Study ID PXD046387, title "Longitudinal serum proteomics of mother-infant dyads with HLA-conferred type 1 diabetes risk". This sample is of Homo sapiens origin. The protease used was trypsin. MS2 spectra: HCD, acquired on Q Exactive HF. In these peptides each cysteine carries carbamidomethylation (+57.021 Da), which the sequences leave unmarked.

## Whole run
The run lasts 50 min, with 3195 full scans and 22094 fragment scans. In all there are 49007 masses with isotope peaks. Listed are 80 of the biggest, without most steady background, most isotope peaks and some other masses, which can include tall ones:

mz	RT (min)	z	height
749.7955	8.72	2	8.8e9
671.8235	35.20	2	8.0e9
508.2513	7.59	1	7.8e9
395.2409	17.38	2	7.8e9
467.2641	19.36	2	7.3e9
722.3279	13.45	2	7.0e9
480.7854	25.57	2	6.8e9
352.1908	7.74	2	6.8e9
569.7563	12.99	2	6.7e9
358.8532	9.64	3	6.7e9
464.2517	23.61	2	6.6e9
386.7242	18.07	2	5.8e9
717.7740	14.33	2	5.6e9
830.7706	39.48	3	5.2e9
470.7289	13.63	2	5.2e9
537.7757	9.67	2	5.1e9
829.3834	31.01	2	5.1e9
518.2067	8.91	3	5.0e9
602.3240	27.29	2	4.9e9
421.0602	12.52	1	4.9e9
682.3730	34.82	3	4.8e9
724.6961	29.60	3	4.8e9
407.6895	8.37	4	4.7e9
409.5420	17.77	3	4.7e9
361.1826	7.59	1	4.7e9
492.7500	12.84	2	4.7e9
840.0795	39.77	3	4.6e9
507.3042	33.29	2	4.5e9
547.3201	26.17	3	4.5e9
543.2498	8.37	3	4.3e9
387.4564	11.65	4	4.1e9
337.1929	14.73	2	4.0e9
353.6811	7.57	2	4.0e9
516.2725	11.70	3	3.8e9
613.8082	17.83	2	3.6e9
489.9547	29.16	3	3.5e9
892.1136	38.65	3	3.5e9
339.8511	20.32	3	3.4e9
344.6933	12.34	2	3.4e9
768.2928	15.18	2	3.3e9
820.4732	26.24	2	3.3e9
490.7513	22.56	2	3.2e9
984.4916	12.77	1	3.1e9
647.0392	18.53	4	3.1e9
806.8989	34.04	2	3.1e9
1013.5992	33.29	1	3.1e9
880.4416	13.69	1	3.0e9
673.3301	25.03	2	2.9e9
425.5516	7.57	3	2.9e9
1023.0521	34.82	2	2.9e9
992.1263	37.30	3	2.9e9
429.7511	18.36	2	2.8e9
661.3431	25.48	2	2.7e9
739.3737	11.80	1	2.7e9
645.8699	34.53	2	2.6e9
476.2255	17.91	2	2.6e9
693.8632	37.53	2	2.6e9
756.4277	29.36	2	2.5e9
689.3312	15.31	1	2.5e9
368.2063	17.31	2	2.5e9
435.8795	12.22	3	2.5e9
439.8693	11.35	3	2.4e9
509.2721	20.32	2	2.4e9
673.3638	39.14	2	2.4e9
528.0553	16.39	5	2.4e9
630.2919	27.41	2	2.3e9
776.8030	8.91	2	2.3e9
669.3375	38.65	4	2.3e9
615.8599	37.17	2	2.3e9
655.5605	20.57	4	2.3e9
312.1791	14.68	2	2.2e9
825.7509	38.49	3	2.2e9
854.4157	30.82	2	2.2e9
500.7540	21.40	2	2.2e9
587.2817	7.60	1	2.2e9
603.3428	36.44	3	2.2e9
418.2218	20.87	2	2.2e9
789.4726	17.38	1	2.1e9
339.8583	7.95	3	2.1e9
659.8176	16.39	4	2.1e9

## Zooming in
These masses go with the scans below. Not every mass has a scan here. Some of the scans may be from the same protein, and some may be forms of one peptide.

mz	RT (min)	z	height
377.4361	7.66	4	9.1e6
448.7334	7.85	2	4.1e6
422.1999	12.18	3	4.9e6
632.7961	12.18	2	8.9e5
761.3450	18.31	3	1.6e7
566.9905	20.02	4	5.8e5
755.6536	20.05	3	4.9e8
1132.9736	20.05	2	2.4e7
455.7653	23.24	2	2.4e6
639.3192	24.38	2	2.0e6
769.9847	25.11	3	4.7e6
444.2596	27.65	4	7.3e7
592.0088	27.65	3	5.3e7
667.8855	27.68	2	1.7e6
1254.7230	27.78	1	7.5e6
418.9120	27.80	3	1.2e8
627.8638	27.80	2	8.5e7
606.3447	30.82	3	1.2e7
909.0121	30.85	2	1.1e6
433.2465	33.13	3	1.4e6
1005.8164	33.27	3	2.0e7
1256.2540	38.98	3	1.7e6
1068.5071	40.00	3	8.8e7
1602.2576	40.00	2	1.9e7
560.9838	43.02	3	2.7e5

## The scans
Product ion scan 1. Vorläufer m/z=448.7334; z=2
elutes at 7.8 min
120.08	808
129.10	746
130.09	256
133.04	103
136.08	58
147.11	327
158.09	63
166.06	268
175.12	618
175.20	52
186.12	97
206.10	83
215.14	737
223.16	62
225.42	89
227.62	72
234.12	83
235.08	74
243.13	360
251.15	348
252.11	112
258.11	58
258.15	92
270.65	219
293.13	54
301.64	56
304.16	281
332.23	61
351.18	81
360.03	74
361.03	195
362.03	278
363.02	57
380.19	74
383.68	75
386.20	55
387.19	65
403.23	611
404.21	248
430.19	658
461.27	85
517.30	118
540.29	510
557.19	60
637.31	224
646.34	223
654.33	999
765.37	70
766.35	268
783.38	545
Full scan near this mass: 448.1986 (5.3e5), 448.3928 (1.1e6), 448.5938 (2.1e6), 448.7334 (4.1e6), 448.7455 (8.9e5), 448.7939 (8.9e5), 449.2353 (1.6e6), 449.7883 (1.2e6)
Interpretation: LENHVER
Chance of being right: 99%
Source protein: Inter-alpha-trypsin inhibitor heavy chain H1 (ITIH1, P19827)
Fragment matches: y1-NH3 (158.09) | y1 (175.12) | a2 (215.14) | b2 (243.13) | int NH (252.11) | y4^2+ (270.65) | y2 (304.16) | int NHV (351.18) | y6-NH3^2+ (383.68) | y3-NH3 (386.20) | y3 (403.23) | y4 (540.29) | y5-NH3 (637.31) | y5 (654.33) | y6-H2O (765.37) | y6-NH3 (766.35) | y6 (783.38)

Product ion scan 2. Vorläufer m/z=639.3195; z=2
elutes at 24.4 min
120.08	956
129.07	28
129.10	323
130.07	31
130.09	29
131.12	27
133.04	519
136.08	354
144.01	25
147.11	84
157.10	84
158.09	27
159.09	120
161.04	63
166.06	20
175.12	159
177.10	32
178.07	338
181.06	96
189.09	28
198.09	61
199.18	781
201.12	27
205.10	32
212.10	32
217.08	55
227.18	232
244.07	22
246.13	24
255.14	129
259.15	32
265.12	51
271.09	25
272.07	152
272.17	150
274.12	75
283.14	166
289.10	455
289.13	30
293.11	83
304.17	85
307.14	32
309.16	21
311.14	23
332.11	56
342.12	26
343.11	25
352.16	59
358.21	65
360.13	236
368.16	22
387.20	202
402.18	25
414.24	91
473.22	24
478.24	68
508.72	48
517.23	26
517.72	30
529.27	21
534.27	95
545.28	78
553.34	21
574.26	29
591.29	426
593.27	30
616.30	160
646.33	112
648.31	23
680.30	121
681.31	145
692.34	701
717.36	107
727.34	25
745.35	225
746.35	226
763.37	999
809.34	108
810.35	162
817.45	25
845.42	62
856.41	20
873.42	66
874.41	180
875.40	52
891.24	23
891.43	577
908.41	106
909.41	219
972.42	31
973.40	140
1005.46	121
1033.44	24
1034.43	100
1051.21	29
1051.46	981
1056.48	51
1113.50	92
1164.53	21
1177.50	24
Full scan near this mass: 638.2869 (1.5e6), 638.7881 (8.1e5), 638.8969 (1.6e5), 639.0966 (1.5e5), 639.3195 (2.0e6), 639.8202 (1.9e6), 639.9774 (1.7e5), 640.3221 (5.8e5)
Interpretation: LICQATGFS[Formyl]PR
Chance of being right: 90%
Source protein: Immunoglobulin heavy constant mu (IGHM, P01871) (or a close relative)
Fragment matches: imm. F (120.08) | imm. C(cam) (133.04) | y1-NH3 (158.09) | y1 (175.12) | int GF-CO (177.10) | a2 (199.18) | int GF (205.10) | b2 (227.18) | int IC-CO (246.13) | y2-NH3 (255.14) | y2 (272.17) | int IC (274.12) | int CQ (289.10) | int CQA (360.13) | b3 (387.20) | int ICQ (402.18) | int ICQA (473.22) | y9-H2O^2+ (517.23) | y9-NH3^2+ (517.72) | y4 (534.27) | y5-NH3 (574.26) | y5 (591.29) | y6 (692.34) | b7-NH3 (727.34) | y7-NH3 (746.35) | y7 (763.37) | b8-NH3 (874.41) | b8 (891.43) | y9-H2O (1033.44) | y9-NH3 (1034.43) | y9 (1051.46)

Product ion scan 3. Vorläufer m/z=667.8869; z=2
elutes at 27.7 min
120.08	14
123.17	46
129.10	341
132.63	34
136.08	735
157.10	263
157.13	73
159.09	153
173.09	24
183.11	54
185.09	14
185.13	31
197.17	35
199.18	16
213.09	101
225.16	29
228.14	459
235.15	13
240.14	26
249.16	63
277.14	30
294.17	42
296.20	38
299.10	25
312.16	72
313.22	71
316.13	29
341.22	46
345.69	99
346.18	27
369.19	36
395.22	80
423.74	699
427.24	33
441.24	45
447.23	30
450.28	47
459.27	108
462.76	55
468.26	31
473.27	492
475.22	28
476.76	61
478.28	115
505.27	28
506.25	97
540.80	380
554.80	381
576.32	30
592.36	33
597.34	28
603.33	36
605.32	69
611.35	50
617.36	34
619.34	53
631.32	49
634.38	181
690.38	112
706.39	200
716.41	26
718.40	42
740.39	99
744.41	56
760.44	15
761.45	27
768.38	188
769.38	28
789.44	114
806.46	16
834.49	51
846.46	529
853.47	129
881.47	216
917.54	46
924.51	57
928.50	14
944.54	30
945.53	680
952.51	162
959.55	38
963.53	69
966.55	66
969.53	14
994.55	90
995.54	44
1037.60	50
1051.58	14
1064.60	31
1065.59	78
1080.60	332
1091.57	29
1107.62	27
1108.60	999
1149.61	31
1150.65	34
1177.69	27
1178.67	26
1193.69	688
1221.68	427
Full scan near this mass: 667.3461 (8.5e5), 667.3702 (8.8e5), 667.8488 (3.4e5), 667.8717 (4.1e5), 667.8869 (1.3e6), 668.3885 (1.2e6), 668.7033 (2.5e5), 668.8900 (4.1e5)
Interpretation: INILLQ[Deamidated]TYISR
Chance of being right: 90%
Source protein: Activating signal cointegrator 1 complex subunit 3 (ASCC3, Q8N3C0)
Fragment matches: imm. Y (136.08) | b2 (228.14) | a3 (313.22) | b3 (341.22) | y7^2+ (441.24) | y10^2+ (611.35) | y6 (768.38) | y7 (881.47) | y8 (994.55) | y9 (1107.62) | y10 (1221.68)

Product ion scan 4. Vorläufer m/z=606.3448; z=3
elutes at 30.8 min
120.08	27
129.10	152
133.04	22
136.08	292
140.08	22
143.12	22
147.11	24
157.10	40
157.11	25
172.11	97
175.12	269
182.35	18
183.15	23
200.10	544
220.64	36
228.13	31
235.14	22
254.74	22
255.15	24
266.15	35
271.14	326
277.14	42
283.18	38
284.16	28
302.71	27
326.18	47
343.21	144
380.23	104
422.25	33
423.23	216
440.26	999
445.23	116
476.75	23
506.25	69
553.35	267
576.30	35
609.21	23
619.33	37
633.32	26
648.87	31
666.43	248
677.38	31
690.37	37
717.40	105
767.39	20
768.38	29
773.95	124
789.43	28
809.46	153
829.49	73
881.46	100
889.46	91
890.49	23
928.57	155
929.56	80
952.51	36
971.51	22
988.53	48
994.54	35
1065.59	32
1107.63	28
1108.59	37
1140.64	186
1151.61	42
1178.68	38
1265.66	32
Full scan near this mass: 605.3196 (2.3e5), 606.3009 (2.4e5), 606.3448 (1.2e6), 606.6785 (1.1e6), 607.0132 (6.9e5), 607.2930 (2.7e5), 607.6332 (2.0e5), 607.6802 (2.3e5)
Interpretation: [Carbamyl]-GVALHRPDVYLLPPAR
Chance of being right: 90%
Source protein: Immunoglobulin heavy constant mu (IGHM, P01871) (or a close relative)
Fragment matches: imm. Y (136.08) | y1-H2O (157.11) | y3^2+ (172.11) | y1 (175.12) | b2 (200.10) | y4^2+ (220.64) | int PPA (266.15) | b3 (271.14) | y3-NH3 (326.18) | y3 (343.21) | y4-H2O (422.25) | y4-NH3 (423.23) | y4 (440.26) | b8^2+ (445.23) | y5 (553.35) | b10^2+ (576.30) | y11^2+ (648.87) | y6 (666.43) | b6 (677.38) | y12^2+ (717.40) | y13^2+ (773.95) | y14^2+ (809.46) | y7 (829.49) | b8 (889.46) | y8 (928.57) | b9-NH3 (971.51) | b9 (988.53) | y10 (1140.64) | b10 (1151.61)

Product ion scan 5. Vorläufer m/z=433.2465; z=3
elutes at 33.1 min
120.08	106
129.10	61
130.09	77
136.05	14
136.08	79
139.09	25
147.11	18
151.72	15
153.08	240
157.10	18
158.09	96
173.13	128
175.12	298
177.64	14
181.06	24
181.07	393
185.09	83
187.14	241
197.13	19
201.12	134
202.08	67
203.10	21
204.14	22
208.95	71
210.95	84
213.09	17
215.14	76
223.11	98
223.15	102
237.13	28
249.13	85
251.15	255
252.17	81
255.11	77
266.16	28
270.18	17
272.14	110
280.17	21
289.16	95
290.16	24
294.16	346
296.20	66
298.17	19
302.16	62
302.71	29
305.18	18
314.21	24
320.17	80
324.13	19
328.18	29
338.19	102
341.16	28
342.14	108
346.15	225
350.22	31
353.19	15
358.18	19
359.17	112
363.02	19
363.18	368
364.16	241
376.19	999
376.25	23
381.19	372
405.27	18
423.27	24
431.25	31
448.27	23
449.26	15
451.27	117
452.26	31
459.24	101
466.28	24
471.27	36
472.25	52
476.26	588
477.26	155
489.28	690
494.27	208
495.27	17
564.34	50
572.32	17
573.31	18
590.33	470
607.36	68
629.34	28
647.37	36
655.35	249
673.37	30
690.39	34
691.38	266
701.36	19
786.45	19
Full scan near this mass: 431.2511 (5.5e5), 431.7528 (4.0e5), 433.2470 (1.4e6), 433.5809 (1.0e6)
Interpretation: [Carbamyl]-HLSLLTTLSNR
Chance of being right: 90%
Source protein: Vitamin D-binding protein (GC, P02774)
Fragment matches: a1 (153.08) | y1-NH3 (158.09) | int LS-CO (173.13) | y1 (175.12) | b1 (181.07) | int TT-H2O (185.09) | int LT-CO (187.14) | int LT-H2O (197.13) | int LS (201.12) | int SN (202.08) | int TT (203.10) | int LT (215.14) | a2 (266.16) | y2-NH3 (272.14) | y2 (289.16) | b2 (294.16) | int LSL-H2O (296.20) | int LSL (314.21) | y3-H2O (358.18) | y3-NH3 (359.17) | b3-H2O (363.18) | y3 (376.19) | b3 (381.19) | a4 (466.28) | y4-H2O (471.27) | y4-NH3 (472.25) | b4-H2O (476.26) | y4 (489.28) | b4 (494.27) | y5-H2O (572.32) | y5 (590.33) | b5 (607.36) | y6-H2O (673.37) | b6-H2O (690.39) | y6 (691.38) | y7-H2O (786.45)

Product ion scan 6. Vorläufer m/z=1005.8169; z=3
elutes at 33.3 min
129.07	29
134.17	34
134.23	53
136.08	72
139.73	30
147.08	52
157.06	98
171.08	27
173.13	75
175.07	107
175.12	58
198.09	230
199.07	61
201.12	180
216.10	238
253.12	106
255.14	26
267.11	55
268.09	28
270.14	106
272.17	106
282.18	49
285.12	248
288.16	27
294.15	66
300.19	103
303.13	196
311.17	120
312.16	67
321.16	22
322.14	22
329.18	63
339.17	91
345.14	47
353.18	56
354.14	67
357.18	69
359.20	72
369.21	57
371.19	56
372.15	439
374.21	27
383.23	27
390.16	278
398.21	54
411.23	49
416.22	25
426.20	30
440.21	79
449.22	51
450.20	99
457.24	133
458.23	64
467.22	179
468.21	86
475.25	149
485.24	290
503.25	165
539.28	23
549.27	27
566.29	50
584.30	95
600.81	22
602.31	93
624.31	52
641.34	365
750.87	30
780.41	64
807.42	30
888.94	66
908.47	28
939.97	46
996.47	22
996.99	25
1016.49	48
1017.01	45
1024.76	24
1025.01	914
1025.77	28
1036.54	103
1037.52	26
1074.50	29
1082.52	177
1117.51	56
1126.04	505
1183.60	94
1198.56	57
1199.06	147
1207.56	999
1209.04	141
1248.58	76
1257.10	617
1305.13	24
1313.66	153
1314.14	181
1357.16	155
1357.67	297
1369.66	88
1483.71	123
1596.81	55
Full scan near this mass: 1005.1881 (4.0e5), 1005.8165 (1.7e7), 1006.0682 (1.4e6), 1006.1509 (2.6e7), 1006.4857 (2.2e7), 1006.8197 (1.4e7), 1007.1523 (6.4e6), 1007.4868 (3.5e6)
Interpretation: SSQSLVYSDGNTYLNWFQQRPGQSPR
Chance of being right: 99%
Source protein: Immunoglobulin kappa variable 2D-30 (IGKV2D-30, A0A075B6S6) (or a close relative)
Fragment matches: imm. Y (136.08) | a2 (147.08) | b2-H2O (157.06) | int SL-CO (173.13) | b2 (175.07) | y1 (175.12) | int SQ-H2O (198.09) | int SL (201.12) | int SQ (216.10) | y2-NH3 (255.14) | y2 (272.17) | int SLV-H2O (282.18) | b3-H2O (285.12) | int SLV (300.19) | b3 (303.13) | int QSL-H2O (311.17) | int QSL (329.18) | y3 (359.20) | b4-H2O (372.15) | b4 (390.16) | int SQSL (416.22) | int PGQSP (467.22) | a5 (475.25) | b5-H2O (485.24) | b5 (503.25) | b6-H2O (584.30) | y10^2+ (600.81) | b6 (602.31) | y6-NH3 (624.31) | y6 (641.34) | y12^2+ (750.87) | y7-NH3 (780.41) | y13^2+ (807.42) | y14^2+ (888.94) | y8-NH3 (908.47) | y17-NH3^2+ (1016.49) | y17^2+ (1025.01) | y9-NH3 (1036.54) | y18^2+ (1082.52) | y19-NH3^2+ (1117.51) | y19^2+ (1126.04) | y10-NH3 (1183.60) | y20-H2O^2+ (1198.56) | y20-NH3^2+ (1199.06) | y20^2+ (1207.56) | y21-NH3^2+ (1248.58) | y21^2+ (1257.10) | y22-NH3^2+ (1305.13) | y22^2+ (1313.66) | y23^2+ (1357.16) | y23^2+ iso1 (1357.67) | y11-NH3 (1369.66) | y12-NH3 (1483.71) | y13-NH3 (1596.81)

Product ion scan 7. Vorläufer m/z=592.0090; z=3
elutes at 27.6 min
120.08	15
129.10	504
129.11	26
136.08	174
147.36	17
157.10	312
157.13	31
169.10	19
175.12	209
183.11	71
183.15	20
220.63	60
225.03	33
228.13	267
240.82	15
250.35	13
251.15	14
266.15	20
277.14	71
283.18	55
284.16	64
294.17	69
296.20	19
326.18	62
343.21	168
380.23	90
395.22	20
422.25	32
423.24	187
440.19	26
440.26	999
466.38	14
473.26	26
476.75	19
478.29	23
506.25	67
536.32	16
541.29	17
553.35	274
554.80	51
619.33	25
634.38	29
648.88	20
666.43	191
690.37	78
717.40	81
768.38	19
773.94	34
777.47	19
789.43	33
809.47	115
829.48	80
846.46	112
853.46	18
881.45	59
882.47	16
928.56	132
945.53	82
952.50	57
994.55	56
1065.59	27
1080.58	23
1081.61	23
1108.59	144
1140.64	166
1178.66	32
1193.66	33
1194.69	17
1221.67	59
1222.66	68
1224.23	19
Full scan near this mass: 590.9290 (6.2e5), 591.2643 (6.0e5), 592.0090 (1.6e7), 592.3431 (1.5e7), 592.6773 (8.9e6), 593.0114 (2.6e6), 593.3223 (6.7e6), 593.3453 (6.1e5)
Relative to scan 4, the neutral mass is about 43.01 Da lighter. The peaks in common include scan 4's y6, y7, y8, y10, y11^2+, y12^2+, y13^2+ and y14^2+. Moved by the same mass: scan 4's b2 to 157.10, b3 to 228.13, b6 to 634.38, b8 to 846.46, b9 to 945.53.
Interpretation: GVALHRPDVYLLPPAR
Chance of being right: 99%
Source protein: Immunoglobulin heavy constant mu (IGHM, P01871) (or a close relative)
Fragment matches: a2 (129.10) | imm. R (129.11) | imm. Y (136.08) | b2 (157.10) | int PA (169.10) | y1 (175.12) | y4^2+ (220.63) | b3 (228.13) | int LH (251.15) | int PPA (266.15) | int HR (294.17) | y3-NH3 (326.18) | y3 (343.21) | y4-H2O (422.25) | y4-NH3 (423.24) | y4 (440.26) | b9^2+ (473.26) | int ALHR (478.29) | int HRPD (506.25) | y5-NH3 (536.32) | y5 (553.35) | b10^2+ (554.80) | b6 (634.38) | y11^2+ (648.88) | y6 (666.43) | y12^2+ (717.40) | y13^2+ (773.94) | y14^2+ (809.47) | y7 (829.48) | b8 (846.46) | y8 (928.56) | b9 (945.53) | b10 (1108.59) | y10 (1140.64) | b11 (1221.67)

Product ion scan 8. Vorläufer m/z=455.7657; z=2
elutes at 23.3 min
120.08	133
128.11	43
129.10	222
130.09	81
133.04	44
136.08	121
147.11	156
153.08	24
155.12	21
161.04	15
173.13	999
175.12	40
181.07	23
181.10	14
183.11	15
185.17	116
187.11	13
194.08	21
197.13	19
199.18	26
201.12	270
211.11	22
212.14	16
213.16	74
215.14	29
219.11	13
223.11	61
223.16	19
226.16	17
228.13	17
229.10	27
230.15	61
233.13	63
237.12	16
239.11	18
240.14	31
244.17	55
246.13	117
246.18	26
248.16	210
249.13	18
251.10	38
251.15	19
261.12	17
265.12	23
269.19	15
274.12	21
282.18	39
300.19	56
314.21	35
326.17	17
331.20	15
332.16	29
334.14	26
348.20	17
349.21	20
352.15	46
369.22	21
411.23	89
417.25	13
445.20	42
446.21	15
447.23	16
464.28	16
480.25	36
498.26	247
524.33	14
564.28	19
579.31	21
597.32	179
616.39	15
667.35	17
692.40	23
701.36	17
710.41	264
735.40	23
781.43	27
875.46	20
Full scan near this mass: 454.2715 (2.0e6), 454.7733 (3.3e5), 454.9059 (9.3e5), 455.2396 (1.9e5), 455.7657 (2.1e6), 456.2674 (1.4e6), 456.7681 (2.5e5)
Interpretation: SLLVSYTK
Chance of being right: 99%
Source protein: Vitamin D-binding protein (GC, P02774)
Fragment matches: y1-H2O (129.10) | y1-NH3 (130.09) | imm. Y (136.08) | y1 (147.11) | a2 (173.13) | b2-H2O (183.11) | int LV-CO (185.17) | int VS (187.11) | b2 (201.12) | int LV (213.16) | int SY-CO (223.11) | y2-H2O (230.15) | int YT-CO (237.12) | y2 (248.16) | int SY (251.10) | int YT (265.12) | int LVS-H2O (282.18) | int LVS (300.19) | b3 (314.21) | int SYT-H2O (334.14) | int SYT (352.15) | y3 (411.23) | y4-H2O (480.25) | y4 (498.26) | y5-H2O (579.31) | y5 (597.32) | y6-H2O (692.40) | y6 (710.41)

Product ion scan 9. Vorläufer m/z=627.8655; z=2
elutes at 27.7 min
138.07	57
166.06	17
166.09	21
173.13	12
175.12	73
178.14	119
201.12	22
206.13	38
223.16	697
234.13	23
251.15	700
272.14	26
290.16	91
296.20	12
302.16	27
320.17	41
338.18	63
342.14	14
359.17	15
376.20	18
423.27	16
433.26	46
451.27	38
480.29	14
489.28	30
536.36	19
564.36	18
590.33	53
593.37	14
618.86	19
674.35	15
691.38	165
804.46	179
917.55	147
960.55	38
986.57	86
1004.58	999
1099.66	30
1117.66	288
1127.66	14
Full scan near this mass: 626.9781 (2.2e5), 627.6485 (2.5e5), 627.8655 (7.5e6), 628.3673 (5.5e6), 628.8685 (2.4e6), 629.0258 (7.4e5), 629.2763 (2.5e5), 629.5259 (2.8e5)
Against scan 5, this peptide measures about 43.00 Da lighter. The peaks in common include that scan's y1, y3, y4, y5 and y6. Shifted by that mass: that scan's b2 to 251.15, b3 to 338.18, b4 to 451.27, b5 to 564.36.
Interpretation: HLSLLTTLSNR
Chance of being right: 90%
Source protein: Vitamin D-binding protein (GC, P02774)
Fragment matches: int LS-CO (173.13) | y1 (175.12) | int LS (201.12) | a2 (223.16) | b2 (251.15) | y2-NH3 (272.14) | b3-H2O (320.17) | b3 (338.18) | y3-NH3 (359.17) | y3 (376.20) | a4 (423.27) | b4-H2O (433.26) | b4 (451.27) | y4 (489.28) | a5 (536.36) | b5 (564.36) | y5 (590.33) | prec-H2O^2+ (618.86) | y6-NH3 (674.35) | y6 (691.38) | y7 (804.46) | y8 (917.55) | y9-H2O (986.57) | y9 (1004.58) | y10-H2O (1099.66) | y10 (1117.66)

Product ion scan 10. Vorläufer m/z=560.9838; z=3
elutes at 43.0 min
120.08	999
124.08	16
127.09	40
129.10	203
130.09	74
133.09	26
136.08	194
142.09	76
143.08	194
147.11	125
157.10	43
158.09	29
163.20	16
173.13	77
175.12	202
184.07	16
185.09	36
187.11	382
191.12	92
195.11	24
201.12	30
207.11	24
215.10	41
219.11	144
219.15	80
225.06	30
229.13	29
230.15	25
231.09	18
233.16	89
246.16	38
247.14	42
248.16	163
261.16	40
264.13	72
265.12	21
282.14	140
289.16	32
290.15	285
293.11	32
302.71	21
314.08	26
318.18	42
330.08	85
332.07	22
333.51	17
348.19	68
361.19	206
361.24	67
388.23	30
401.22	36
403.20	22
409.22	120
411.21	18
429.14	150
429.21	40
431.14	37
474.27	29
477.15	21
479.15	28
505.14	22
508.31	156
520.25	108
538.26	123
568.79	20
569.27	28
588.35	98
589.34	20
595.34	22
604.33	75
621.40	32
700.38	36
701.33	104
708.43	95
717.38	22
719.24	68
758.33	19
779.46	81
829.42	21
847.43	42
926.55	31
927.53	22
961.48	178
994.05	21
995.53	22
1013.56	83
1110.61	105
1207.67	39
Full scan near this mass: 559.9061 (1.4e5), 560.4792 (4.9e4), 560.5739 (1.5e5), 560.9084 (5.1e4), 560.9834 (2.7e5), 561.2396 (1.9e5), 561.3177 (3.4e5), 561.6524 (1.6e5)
Interpretation: [Carbamyl]-VFAIPPSFASIFLTK
Chance of being right: 85%
Other candidates: anything else (prob. 15%)
Source protein: Immunoglobulin heavy constant mu (IGHM, P01871) (or a close relative)
Fragment matches: imm. F (120.08) | y1-H2O (129.10) | y1-NH3 (130.09) | b1 (143.08) | y1 (147.11) | int PS-CO (157.10) | int SI-CO (173.13) | int PS (185.09) | int FA-CO (191.12) | int PP (195.11) | int SI (201.12) | int FA (219.11) | y2-H2O (230.15) | int IF-CO (233.16) | y2 (248.16) | int IF (261.16) | int PPS-H2O (264.13) | int PPS (282.14) | b2 (290.15) | int SIF (348.19) | b3 (361.19) | y3 (361.24) | int PSFA (403.20) | b4 (474.27) | y4 (508.31) | y11-H2O^2+ (595.34) | y11^2+ (604.33) | y5 (621.40) | y6 (708.43) | y7 (779.46) | y8 (926.55) | y9 (1013.56) | y10 (1110.61) | y11 (1207.67)

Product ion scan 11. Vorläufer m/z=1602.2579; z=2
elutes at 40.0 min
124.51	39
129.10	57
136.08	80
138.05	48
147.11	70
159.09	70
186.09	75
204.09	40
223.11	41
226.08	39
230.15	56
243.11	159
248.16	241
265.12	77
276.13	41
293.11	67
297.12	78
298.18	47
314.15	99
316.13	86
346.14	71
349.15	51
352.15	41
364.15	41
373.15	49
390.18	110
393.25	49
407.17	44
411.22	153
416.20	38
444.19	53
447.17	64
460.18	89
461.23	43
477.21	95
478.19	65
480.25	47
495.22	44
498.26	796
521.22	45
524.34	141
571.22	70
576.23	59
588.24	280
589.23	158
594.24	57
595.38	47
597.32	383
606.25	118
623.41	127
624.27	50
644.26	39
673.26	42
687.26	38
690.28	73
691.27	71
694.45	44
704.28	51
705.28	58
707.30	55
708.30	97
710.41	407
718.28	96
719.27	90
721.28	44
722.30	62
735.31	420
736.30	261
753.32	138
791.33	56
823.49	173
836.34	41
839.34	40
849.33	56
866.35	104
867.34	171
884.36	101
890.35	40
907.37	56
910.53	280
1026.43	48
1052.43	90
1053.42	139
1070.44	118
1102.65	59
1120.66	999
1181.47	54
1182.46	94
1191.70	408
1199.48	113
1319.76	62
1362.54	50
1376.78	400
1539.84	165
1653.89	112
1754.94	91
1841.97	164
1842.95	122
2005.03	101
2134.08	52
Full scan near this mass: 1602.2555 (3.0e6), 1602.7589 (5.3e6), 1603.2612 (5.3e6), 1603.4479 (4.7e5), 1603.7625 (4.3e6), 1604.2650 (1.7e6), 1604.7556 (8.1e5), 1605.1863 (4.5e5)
Relative to scan 8, this peptide measures about 2292.98 Da heavier. Shared peaks include scan 8's y1, y2, y4, y5 and y6.
Interpretation: EYANQFMWEYSTNYGQAPLSLLVSYTK
Chance of being right: 99%
Source protein: Vitamin D-binding protein (GC, P02774)
Fragment matches: y1-H2O (129.10) | imm. Y (136.08) | y1 (147.11) | imm. W (159.09) | int AN (186.09) | y2-H2O (230.15) | int NQ (243.11) | y2 (248.16) | a2 (265.12) | int QF (276.13) | b2 (293.11) | int PLS (298.18) | int ANQ (314.15) | int WE (316.13) | b3-H2O (346.14) | int YAN (349.15) | int YST (352.15) | b3 (364.15) | int QFM (407.17) | int MWE (447.17) | b4-H2O (460.18) | int YANQ (477.21) | b4 (478.19) | y4-H2O (480.25) | y4 (498.26) | int NQFM (521.22) | int PLSLL (524.34) | b5-H2O (588.24) | b5-NH3 (589.23) | int FMWE (594.24) | y5 (597.32) | b5 (606.25) | int PLSLLV (623.41) | y6 (710.41) | b6-H2O (735.31) | b6-NH3 (736.30) | b6 (753.32) | y7 (823.49) | b7-H2O (866.35) | b7-NH3 (867.34) | b7 (884.36) | y8 (910.53) | b8-H2O (1052.43) | b8-NH3 (1053.42) | b8 (1070.44) | y10-H2O (1102.65) | y10 (1120.66) | b9-H2O (1181.47) | b9-NH3 (1182.46) | y11 (1191.70) | b9 (1199.48) | y12 (1319.76) | b10 (1362.54) | y13 (1376.78) | y14 (1539.84) | y15 (1653.89) | y16 (1754.94) | y17 (1841.97) | y18 (2005.03) | y19 (2134.08)

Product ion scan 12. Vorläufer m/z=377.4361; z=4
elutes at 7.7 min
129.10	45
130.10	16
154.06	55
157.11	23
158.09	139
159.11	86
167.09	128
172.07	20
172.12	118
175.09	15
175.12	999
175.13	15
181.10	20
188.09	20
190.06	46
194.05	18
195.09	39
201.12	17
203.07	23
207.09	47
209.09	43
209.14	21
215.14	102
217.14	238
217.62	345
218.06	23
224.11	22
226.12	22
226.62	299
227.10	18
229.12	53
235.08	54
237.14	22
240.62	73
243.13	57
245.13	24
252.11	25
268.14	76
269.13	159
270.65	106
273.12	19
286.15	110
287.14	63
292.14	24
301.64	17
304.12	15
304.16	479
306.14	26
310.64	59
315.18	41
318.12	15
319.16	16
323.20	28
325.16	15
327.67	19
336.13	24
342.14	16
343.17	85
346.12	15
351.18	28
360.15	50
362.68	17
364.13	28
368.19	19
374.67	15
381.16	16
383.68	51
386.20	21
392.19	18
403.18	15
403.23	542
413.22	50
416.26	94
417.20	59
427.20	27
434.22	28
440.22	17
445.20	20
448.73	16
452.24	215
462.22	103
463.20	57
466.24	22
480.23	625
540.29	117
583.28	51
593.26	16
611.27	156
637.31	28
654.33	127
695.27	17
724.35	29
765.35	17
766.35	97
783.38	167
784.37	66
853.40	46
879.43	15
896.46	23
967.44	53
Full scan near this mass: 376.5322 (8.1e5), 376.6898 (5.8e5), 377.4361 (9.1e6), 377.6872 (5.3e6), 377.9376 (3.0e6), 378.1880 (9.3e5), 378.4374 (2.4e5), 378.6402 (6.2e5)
Relative to scan 1, this peptide measures about 610.26 Da heavier. Recurring here: scan 1's y1, y2, y3, y4, y4^2+, y5 and y6. Moved by the same mass: scan 1's b2 to 853.40 (b7 here).
Interpretation: ERGHMLENHVER
Chance of being right: 99%
Source protein: Inter-alpha-trypsin inhibitor heavy chain H1 (ITIH1, P19827)
Fragment matches: y1-H2O (157.11) | y1-NH3 (158.09) | int GH-CO (167.09) | y1 (175.12) | int GH (195.09) | int VE-CO (201.12) | int HV-CO (209.14) | int LE-CO (215.14) | int ML-CO (217.14) | int VE (229.12) | int HV (237.14) | b4^2+ (240.62) | int LE (243.13) | int ML (245.13) | b2-H2O (268.14) | b2-NH3 (269.13) | y4^2+ (270.65) | b2 (286.15) | y2-NH3 (287.14) | y2 (304.16) | b5^2+ (306.14) | a3 (315.18) | y5-NH3^2+ (319.16) | b3-H2O (325.16) | y5^2+ (327.67) | b3 (343.17) | b6^2+ (362.68) | y6-NH3^2+ (383.68) | y3-NH3 (386.20) | y6^2+ (392.19) | y3 (403.23) | b7^2+ (427.20) | y7-NH3^2+ (440.22) | y7^2+ (448.73) | a4 (452.24) | b4-H2O (462.22) | b4-NH3 (463.20) | b4 (480.23) | y4 (540.29) | a5 (583.28) | b5-H2O (593.26) | b5 (611.27) | y5-NH3 (637.31) | y5 (654.33) | b6 (724.35) | y6-NH3 (766.35) | y6 (783.38) | b7 (853.40) | y7-NH3 (879.43) | y7 (896.46) | b8 (967.44)

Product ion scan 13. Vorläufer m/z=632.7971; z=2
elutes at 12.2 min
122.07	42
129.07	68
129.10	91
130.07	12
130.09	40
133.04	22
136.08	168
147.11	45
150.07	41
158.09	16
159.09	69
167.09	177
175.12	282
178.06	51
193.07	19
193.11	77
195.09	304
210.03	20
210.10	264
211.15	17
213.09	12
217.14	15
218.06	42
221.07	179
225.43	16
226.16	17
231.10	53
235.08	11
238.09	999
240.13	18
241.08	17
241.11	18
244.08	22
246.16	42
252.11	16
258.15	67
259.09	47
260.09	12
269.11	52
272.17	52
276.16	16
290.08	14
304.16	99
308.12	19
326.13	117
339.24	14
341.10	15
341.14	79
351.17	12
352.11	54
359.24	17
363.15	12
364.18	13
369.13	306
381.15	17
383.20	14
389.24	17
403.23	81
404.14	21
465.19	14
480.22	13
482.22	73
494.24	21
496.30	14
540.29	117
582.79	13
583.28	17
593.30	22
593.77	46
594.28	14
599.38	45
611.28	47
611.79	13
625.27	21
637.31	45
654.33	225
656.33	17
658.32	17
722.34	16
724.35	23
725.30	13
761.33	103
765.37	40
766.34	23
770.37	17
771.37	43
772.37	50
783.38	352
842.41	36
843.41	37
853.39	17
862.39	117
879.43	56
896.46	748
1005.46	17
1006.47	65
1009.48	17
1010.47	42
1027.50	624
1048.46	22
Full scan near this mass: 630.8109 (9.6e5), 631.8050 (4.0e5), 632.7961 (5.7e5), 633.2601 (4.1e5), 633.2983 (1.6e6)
Against scan 12, this peptide measures about 242.14 Da lighter. Shared peaks include that scan's y1, y2, y3, y4, y5, y6 and y7. Moved by the same mass: scan 12's b4 to 238.09 (b2 here), b5 to 369.13 (b3 here), b6 to 482.22 (b4 here), b8 to 725.30 (b6 here).
Interpretation: [Carbamyl]-GHMLENHVER
Chance of being right: 85%
Other candidates: anything else (prob. 15%)
Source protein: Inter-alpha-trypsin inhibitor heavy chain H1 (ITIH1, P19827)
Fragment matches: y1-NH3 (158.09) | y1 (175.12) | a2 (210.10) | b2 (238.09) | int HM-CO (241.11) | int NH (252.11) | int HM (269.11) | y2 (304.16) | a3 (341.14) | b3 (369.13) | int ENH (381.15) | y3 (403.23) | int ENHV (480.22) | b4 (482.22) | int LENH (494.24) | y4 (540.29) | y9^2+ (582.79) | y5-NH3 (637.31) | y5 (654.33) | b6 (725.30) | y6-H2O (765.37) | y6-NH3 (766.34) | y6 (783.38) | y7-NH3 (879.43) | y7 (896.46) | y8-NH3 (1010.47) | y8 (1027.50)

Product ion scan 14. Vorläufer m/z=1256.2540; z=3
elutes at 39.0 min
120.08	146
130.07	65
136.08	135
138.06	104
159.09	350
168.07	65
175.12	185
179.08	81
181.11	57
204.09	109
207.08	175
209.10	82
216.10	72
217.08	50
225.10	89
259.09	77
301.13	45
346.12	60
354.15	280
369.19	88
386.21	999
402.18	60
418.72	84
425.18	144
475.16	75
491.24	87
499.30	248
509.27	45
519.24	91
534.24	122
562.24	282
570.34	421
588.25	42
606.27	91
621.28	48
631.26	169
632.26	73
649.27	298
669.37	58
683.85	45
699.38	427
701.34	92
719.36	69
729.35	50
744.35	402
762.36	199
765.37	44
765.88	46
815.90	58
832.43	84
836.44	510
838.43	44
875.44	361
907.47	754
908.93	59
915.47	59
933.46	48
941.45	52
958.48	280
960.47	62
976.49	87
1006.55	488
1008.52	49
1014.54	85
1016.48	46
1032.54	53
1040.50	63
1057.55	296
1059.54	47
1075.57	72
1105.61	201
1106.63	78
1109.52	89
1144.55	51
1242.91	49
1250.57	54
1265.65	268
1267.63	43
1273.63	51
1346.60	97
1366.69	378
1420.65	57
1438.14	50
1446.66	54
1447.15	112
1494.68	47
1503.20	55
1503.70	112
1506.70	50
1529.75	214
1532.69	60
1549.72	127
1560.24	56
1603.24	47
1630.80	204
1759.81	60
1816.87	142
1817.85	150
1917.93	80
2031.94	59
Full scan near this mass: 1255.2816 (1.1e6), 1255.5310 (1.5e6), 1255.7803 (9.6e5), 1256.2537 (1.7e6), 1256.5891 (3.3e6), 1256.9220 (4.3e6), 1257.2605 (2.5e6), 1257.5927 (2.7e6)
Interpretation: [Carbamyl]-YFAHSILTVSEEEWNTGETYTCVVAHEALPNR
Chance of being right: 90%
Source protein: Immunoglobulin heavy constant mu (IGHM, P01871)
Fragment matches: imm. F (120.08) | imm. Y (136.08) | imm. W (159.09) | y1 (175.12) | a1 (179.08) | int AH-CO (181.11) | b1 (207.08) | int AH (209.10) | int NT (216.10) | int SE (217.08) | int HS (225.10) | int EE (259.09) | int WN (301.13) | int SEE (346.12) | b2 (354.15) | y3-NH3 (369.19) | y3 (386.21) | int WNT (402.18) | y7^2+ (418.72) | b3 (425.18) | int SEEE (475.16) | y4 (499.30) | b4 (562.24) | y5 (570.34) | a5 (621.28) | b5-H2O (631.26) | b5 (649.27) | y12^2+ (683.85) | y6 (699.38) | b6-H2O (744.35) | b6 (762.36) | y13^2+ (765.37) | y13^2+ iso1 (765.88) | y14^2+ (815.90) | y7 (836.44) | b7 (875.44) | y8 (907.47) | y16^2+ (908.93) | b8-H2O (958.48) | b8 (976.49) | y9 (1006.55) | y18^2+ (1016.48) | b9-H2O (1057.55) | y10 (1105.61) | y19^2+ (1109.52) | prec-NH3^3+ (1250.57) | y11 (1265.65) | b11-H2O (1273.63) | y23^2+ (1346.60) | y12 (1366.69) | y25-NH3^2+ (1438.14) | y25^2+ (1446.66) | y25^2+ iso1 (1447.15) | y26-NH3^2+ (1494.68) | y26^2+ (1503.20) | y26^2+ iso1 (1503.70) | y13 (1529.75) | b13 (1549.72) | y28^2+ (1603.24) | y14 (1630.80) | y16 (1816.87) | y17 (1917.93) | y18 (2031.94)

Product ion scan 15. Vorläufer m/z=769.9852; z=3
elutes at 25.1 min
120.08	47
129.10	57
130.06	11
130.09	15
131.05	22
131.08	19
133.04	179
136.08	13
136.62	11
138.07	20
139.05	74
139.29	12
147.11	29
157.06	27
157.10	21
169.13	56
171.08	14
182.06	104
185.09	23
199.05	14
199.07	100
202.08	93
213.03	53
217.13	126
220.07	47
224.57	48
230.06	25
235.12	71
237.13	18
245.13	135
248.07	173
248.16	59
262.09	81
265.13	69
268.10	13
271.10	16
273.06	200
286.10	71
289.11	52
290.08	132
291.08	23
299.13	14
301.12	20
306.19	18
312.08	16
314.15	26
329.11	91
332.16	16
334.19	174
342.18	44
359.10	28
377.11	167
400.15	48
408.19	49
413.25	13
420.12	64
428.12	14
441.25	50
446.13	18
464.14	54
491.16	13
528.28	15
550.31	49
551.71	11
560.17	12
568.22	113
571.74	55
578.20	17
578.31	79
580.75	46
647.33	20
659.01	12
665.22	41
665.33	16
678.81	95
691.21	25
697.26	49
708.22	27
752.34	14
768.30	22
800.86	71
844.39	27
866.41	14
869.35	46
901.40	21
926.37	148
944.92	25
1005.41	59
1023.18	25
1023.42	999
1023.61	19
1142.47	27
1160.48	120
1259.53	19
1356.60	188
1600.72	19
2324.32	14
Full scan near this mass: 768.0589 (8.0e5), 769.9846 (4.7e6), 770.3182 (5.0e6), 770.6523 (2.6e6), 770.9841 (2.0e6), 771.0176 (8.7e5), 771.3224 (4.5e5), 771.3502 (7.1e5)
Interpretation: [Carbamyl]-SCESNSPFPVHPGTAECCTK
Chance of being right: 50%
Other candidates: anything else (prob. 50%)
Source protein: Vitamin D-binding protein (GC, P02774), if the peptide is right
Fragment matches: imm. F (120.08) | y1-H2O (129.10) | y1-NH3 (130.09) | b1 (131.05) | imm. C(cam) (133.04) | y1 (147.11) | int SP-CO (157.10) | int SP (185.09) | int SN (202.08) | int PF-CO (217.13) | int HP (235.12) | int VH (237.13) | int PF (245.13) | y2 (248.16) | int CT (262.09) | int SNS-H2O (271.10) | b2-H2O (273.06) | int SNS (289.11) | int CE (290.08) | b2 (291.08) | int NSP (299.13) | int SPF-H2O (314.15) | int SPF (332.16) | int PVH (334.19) | int PFP (342.18) | int CES-H2O (359.10) | int CES (377.11) | y3 (408.19) | b3 (420.12) | int PFPV (441.25) | y4 (568.22) | y10-H2O^2+ (571.74) | int PFPVH (578.31) | y10^2+ (580.75) | y12^2+ (678.81) | b6-NH3 (691.21) | y5 (697.26) | b6 (708.22) | y13^2+ (752.34) | y6 (768.30) | y14^2+ (800.86) | y15^2+ (844.39) | y7 (869.35) | y16^2+ (901.40) | y8 (926.37) | y17^2+ (944.92) | y9-H2O (1005.41) | y9 (1023.42) | y10-H2O (1142.47) | y10 (1160.48) | y11 (1259.53) | y12 (1356.60) | y14 (1600.72)

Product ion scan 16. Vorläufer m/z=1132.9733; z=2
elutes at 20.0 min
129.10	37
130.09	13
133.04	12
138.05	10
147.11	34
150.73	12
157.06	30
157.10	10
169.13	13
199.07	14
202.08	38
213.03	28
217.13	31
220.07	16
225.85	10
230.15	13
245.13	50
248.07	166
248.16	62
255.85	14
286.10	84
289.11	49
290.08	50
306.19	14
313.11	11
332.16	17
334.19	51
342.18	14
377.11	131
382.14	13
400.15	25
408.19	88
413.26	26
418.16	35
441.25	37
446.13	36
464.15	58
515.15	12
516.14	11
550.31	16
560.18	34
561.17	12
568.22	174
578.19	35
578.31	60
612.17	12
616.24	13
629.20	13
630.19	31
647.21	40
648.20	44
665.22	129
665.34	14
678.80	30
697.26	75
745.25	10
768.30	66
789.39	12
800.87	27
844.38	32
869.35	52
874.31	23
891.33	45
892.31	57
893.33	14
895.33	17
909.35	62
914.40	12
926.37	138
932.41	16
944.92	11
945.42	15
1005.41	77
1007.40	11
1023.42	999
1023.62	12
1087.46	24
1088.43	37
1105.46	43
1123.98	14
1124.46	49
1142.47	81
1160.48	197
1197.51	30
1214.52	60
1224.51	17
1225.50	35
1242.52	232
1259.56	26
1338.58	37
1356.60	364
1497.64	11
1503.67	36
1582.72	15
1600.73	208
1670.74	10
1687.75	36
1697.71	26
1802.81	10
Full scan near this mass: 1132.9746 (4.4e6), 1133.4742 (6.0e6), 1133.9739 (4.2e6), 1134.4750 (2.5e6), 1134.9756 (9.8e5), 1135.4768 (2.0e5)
Interpretation: SCESNSPFPVHPGTAECCTK
Chance of being right: 99%
Source protein: Vitamin D-binding protein (GC, P02774)
Fragment matches: y1-H2O (129.10) | y1-NH3 (130.09) | imm. C(cam) (133.04) | y1 (147.11) | int SN (202.08) | int PF-CO (217.13) | a2 (220.07) | y2-H2O (230.15) | int PF (245.13) | b2 (248.07) | y2 (248.16) | int SNS (289.11) | int CE (290.08) | int SPF (332.16) | int PVH (334.19) | int PFP (342.18) | b3 (377.11) | y3 (408.19) | int ESNS (418.16) | int PFPV (441.25) | b4-H2O (446.13) | b4 (464.15) | b5-H2O (560.18) | b5-NH3 (561.17) | y4 (568.22) | b5 (578.19) | int PFPVH (578.31) | int PGTAEC (616.24) | b6-H2O (647.21) | b6-NH3 (648.20) | b6 (665.22) | y12^2+ (678.80) | y5 (697.26) | b7-NH3 (745.25) | y6 (768.30) | y14^2+ (800.87) | y15^2+ (844.38) | y7 (869.35) | b8-H2O (891.33) | b8-NH3 (892.31) | b8 (909.35) | y8 (926.37) | y17^2+ (944.92) | y17^2+ iso1 (945.42) | y9-H2O (1005.41) | y9 (1023.42) | b10-H2O (1087.46) | b10-NH3 (1088.43) | b10 (1105.46) | prec-H2O^2+ (1123.98) | prec-NH3^2+ (1124.46) | y10-H2O (1142.47) | y10 (1160.48) | a11 (1214.52) | b11-H2O (1224.51) | b11-NH3 (1225.50) | b11 (1242.52) | y11 (1259.56) | y12-H2O (1338.58) | y12 (1356.60) | b14 (1497.64) | y13 (1503.67) | y14-H2O (1582.72) | y14 (1600.73) | y15-NH3 (1670.74) | y15 (1687.75) | b16 (1697.71)

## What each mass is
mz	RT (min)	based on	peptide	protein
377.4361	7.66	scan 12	ERGHMLENHVER	ITIH1
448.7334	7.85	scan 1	LENHVER	ITIH1
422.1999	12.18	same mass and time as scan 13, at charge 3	[Carbamyl]-GHMLENHVER	ITIH1
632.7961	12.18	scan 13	[Carbamyl]-GHMLENHVER	ITIH1
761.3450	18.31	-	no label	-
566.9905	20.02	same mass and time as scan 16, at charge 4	SCESNSPFPVHPGTAECCTK	GC
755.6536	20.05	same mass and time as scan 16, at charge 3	SCESNSPFPVHPGTAECCTK	GC
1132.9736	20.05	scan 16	SCESNSPFPVHPGTAECCTK	GC
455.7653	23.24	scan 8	SLLVSYTK	GC
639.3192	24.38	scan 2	LICQATGFS[Formyl]PR	IGHM (or a close relative)
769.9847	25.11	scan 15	[Carbamyl]-SCESNSPFPVHPGTAECCTK (uncertain)	GC, if the peptide is right
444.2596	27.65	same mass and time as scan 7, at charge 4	GVALHRPDVYLLPPAR	IGHM (or a close relative)
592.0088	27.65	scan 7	GVALHRPDVYLLPPAR	IGHM (or a close relative)
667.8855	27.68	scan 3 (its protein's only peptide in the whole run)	INILLQ[Deamidated]TYISR	ASCC3 (rests on one peptide)
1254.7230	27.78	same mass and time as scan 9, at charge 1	HLSLLTTLSNR	GC
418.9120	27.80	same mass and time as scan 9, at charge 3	HLSLLTTLSNR	GC
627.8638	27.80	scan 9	HLSLLTTLSNR	GC
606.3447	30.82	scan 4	[Carbamyl]-GVALHRPDVYLLPPAR	IGHM (or a close relative)
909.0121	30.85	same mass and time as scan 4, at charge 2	[Carbamyl]-GVALHRPDVYLLPPAR	IGHM (or a close relative)
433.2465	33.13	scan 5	[Carbamyl]-HLSLLTTLSNR	GC
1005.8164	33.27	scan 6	SSQSLVYSDGNTYLNWFQQRPGQSPR	IGKV2D-30 (or a close relative)
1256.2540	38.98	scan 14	[Carbamyl]-YFAHSILTVSEEEWNTGETYTCVVAHEALPNR	IGHM
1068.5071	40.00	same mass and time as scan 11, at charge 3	EYANQFMWEYSTNYGQAPLSLLVSYTK	GC
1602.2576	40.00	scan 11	EYANQFMWEYSTNYGQAPLSLLVSYTK	GC
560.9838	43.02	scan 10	[Carbamyl]-VFAIPPSFASIFLTK	IGHM (or a close relative)

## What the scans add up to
- Scans 1, 12 and 13: 3 peptides of Inter-alpha-trypsin inhibitor heavy chain H1 (ITIH1, P19827). These scans cover residues 553-564 of its 911 residues.
- Scans 2, 4, 7, 10 and 14: 4 peptides of Immunoglobulin heavy constant mu (IGHM, P01871). These scans cover residues 132-142, 224-238, 323-338 and 392-423 of its 474 residues. 3 of the peptides could also come from a close relative.
- Scans 5, 8, 9, 11 and 16: 4 peptides of Vitamin D-binding protein (GC, P02774). These scans cover residues 95-114, 154-180 and 208-218 of its 474 residues. Scan 15 may belong here too.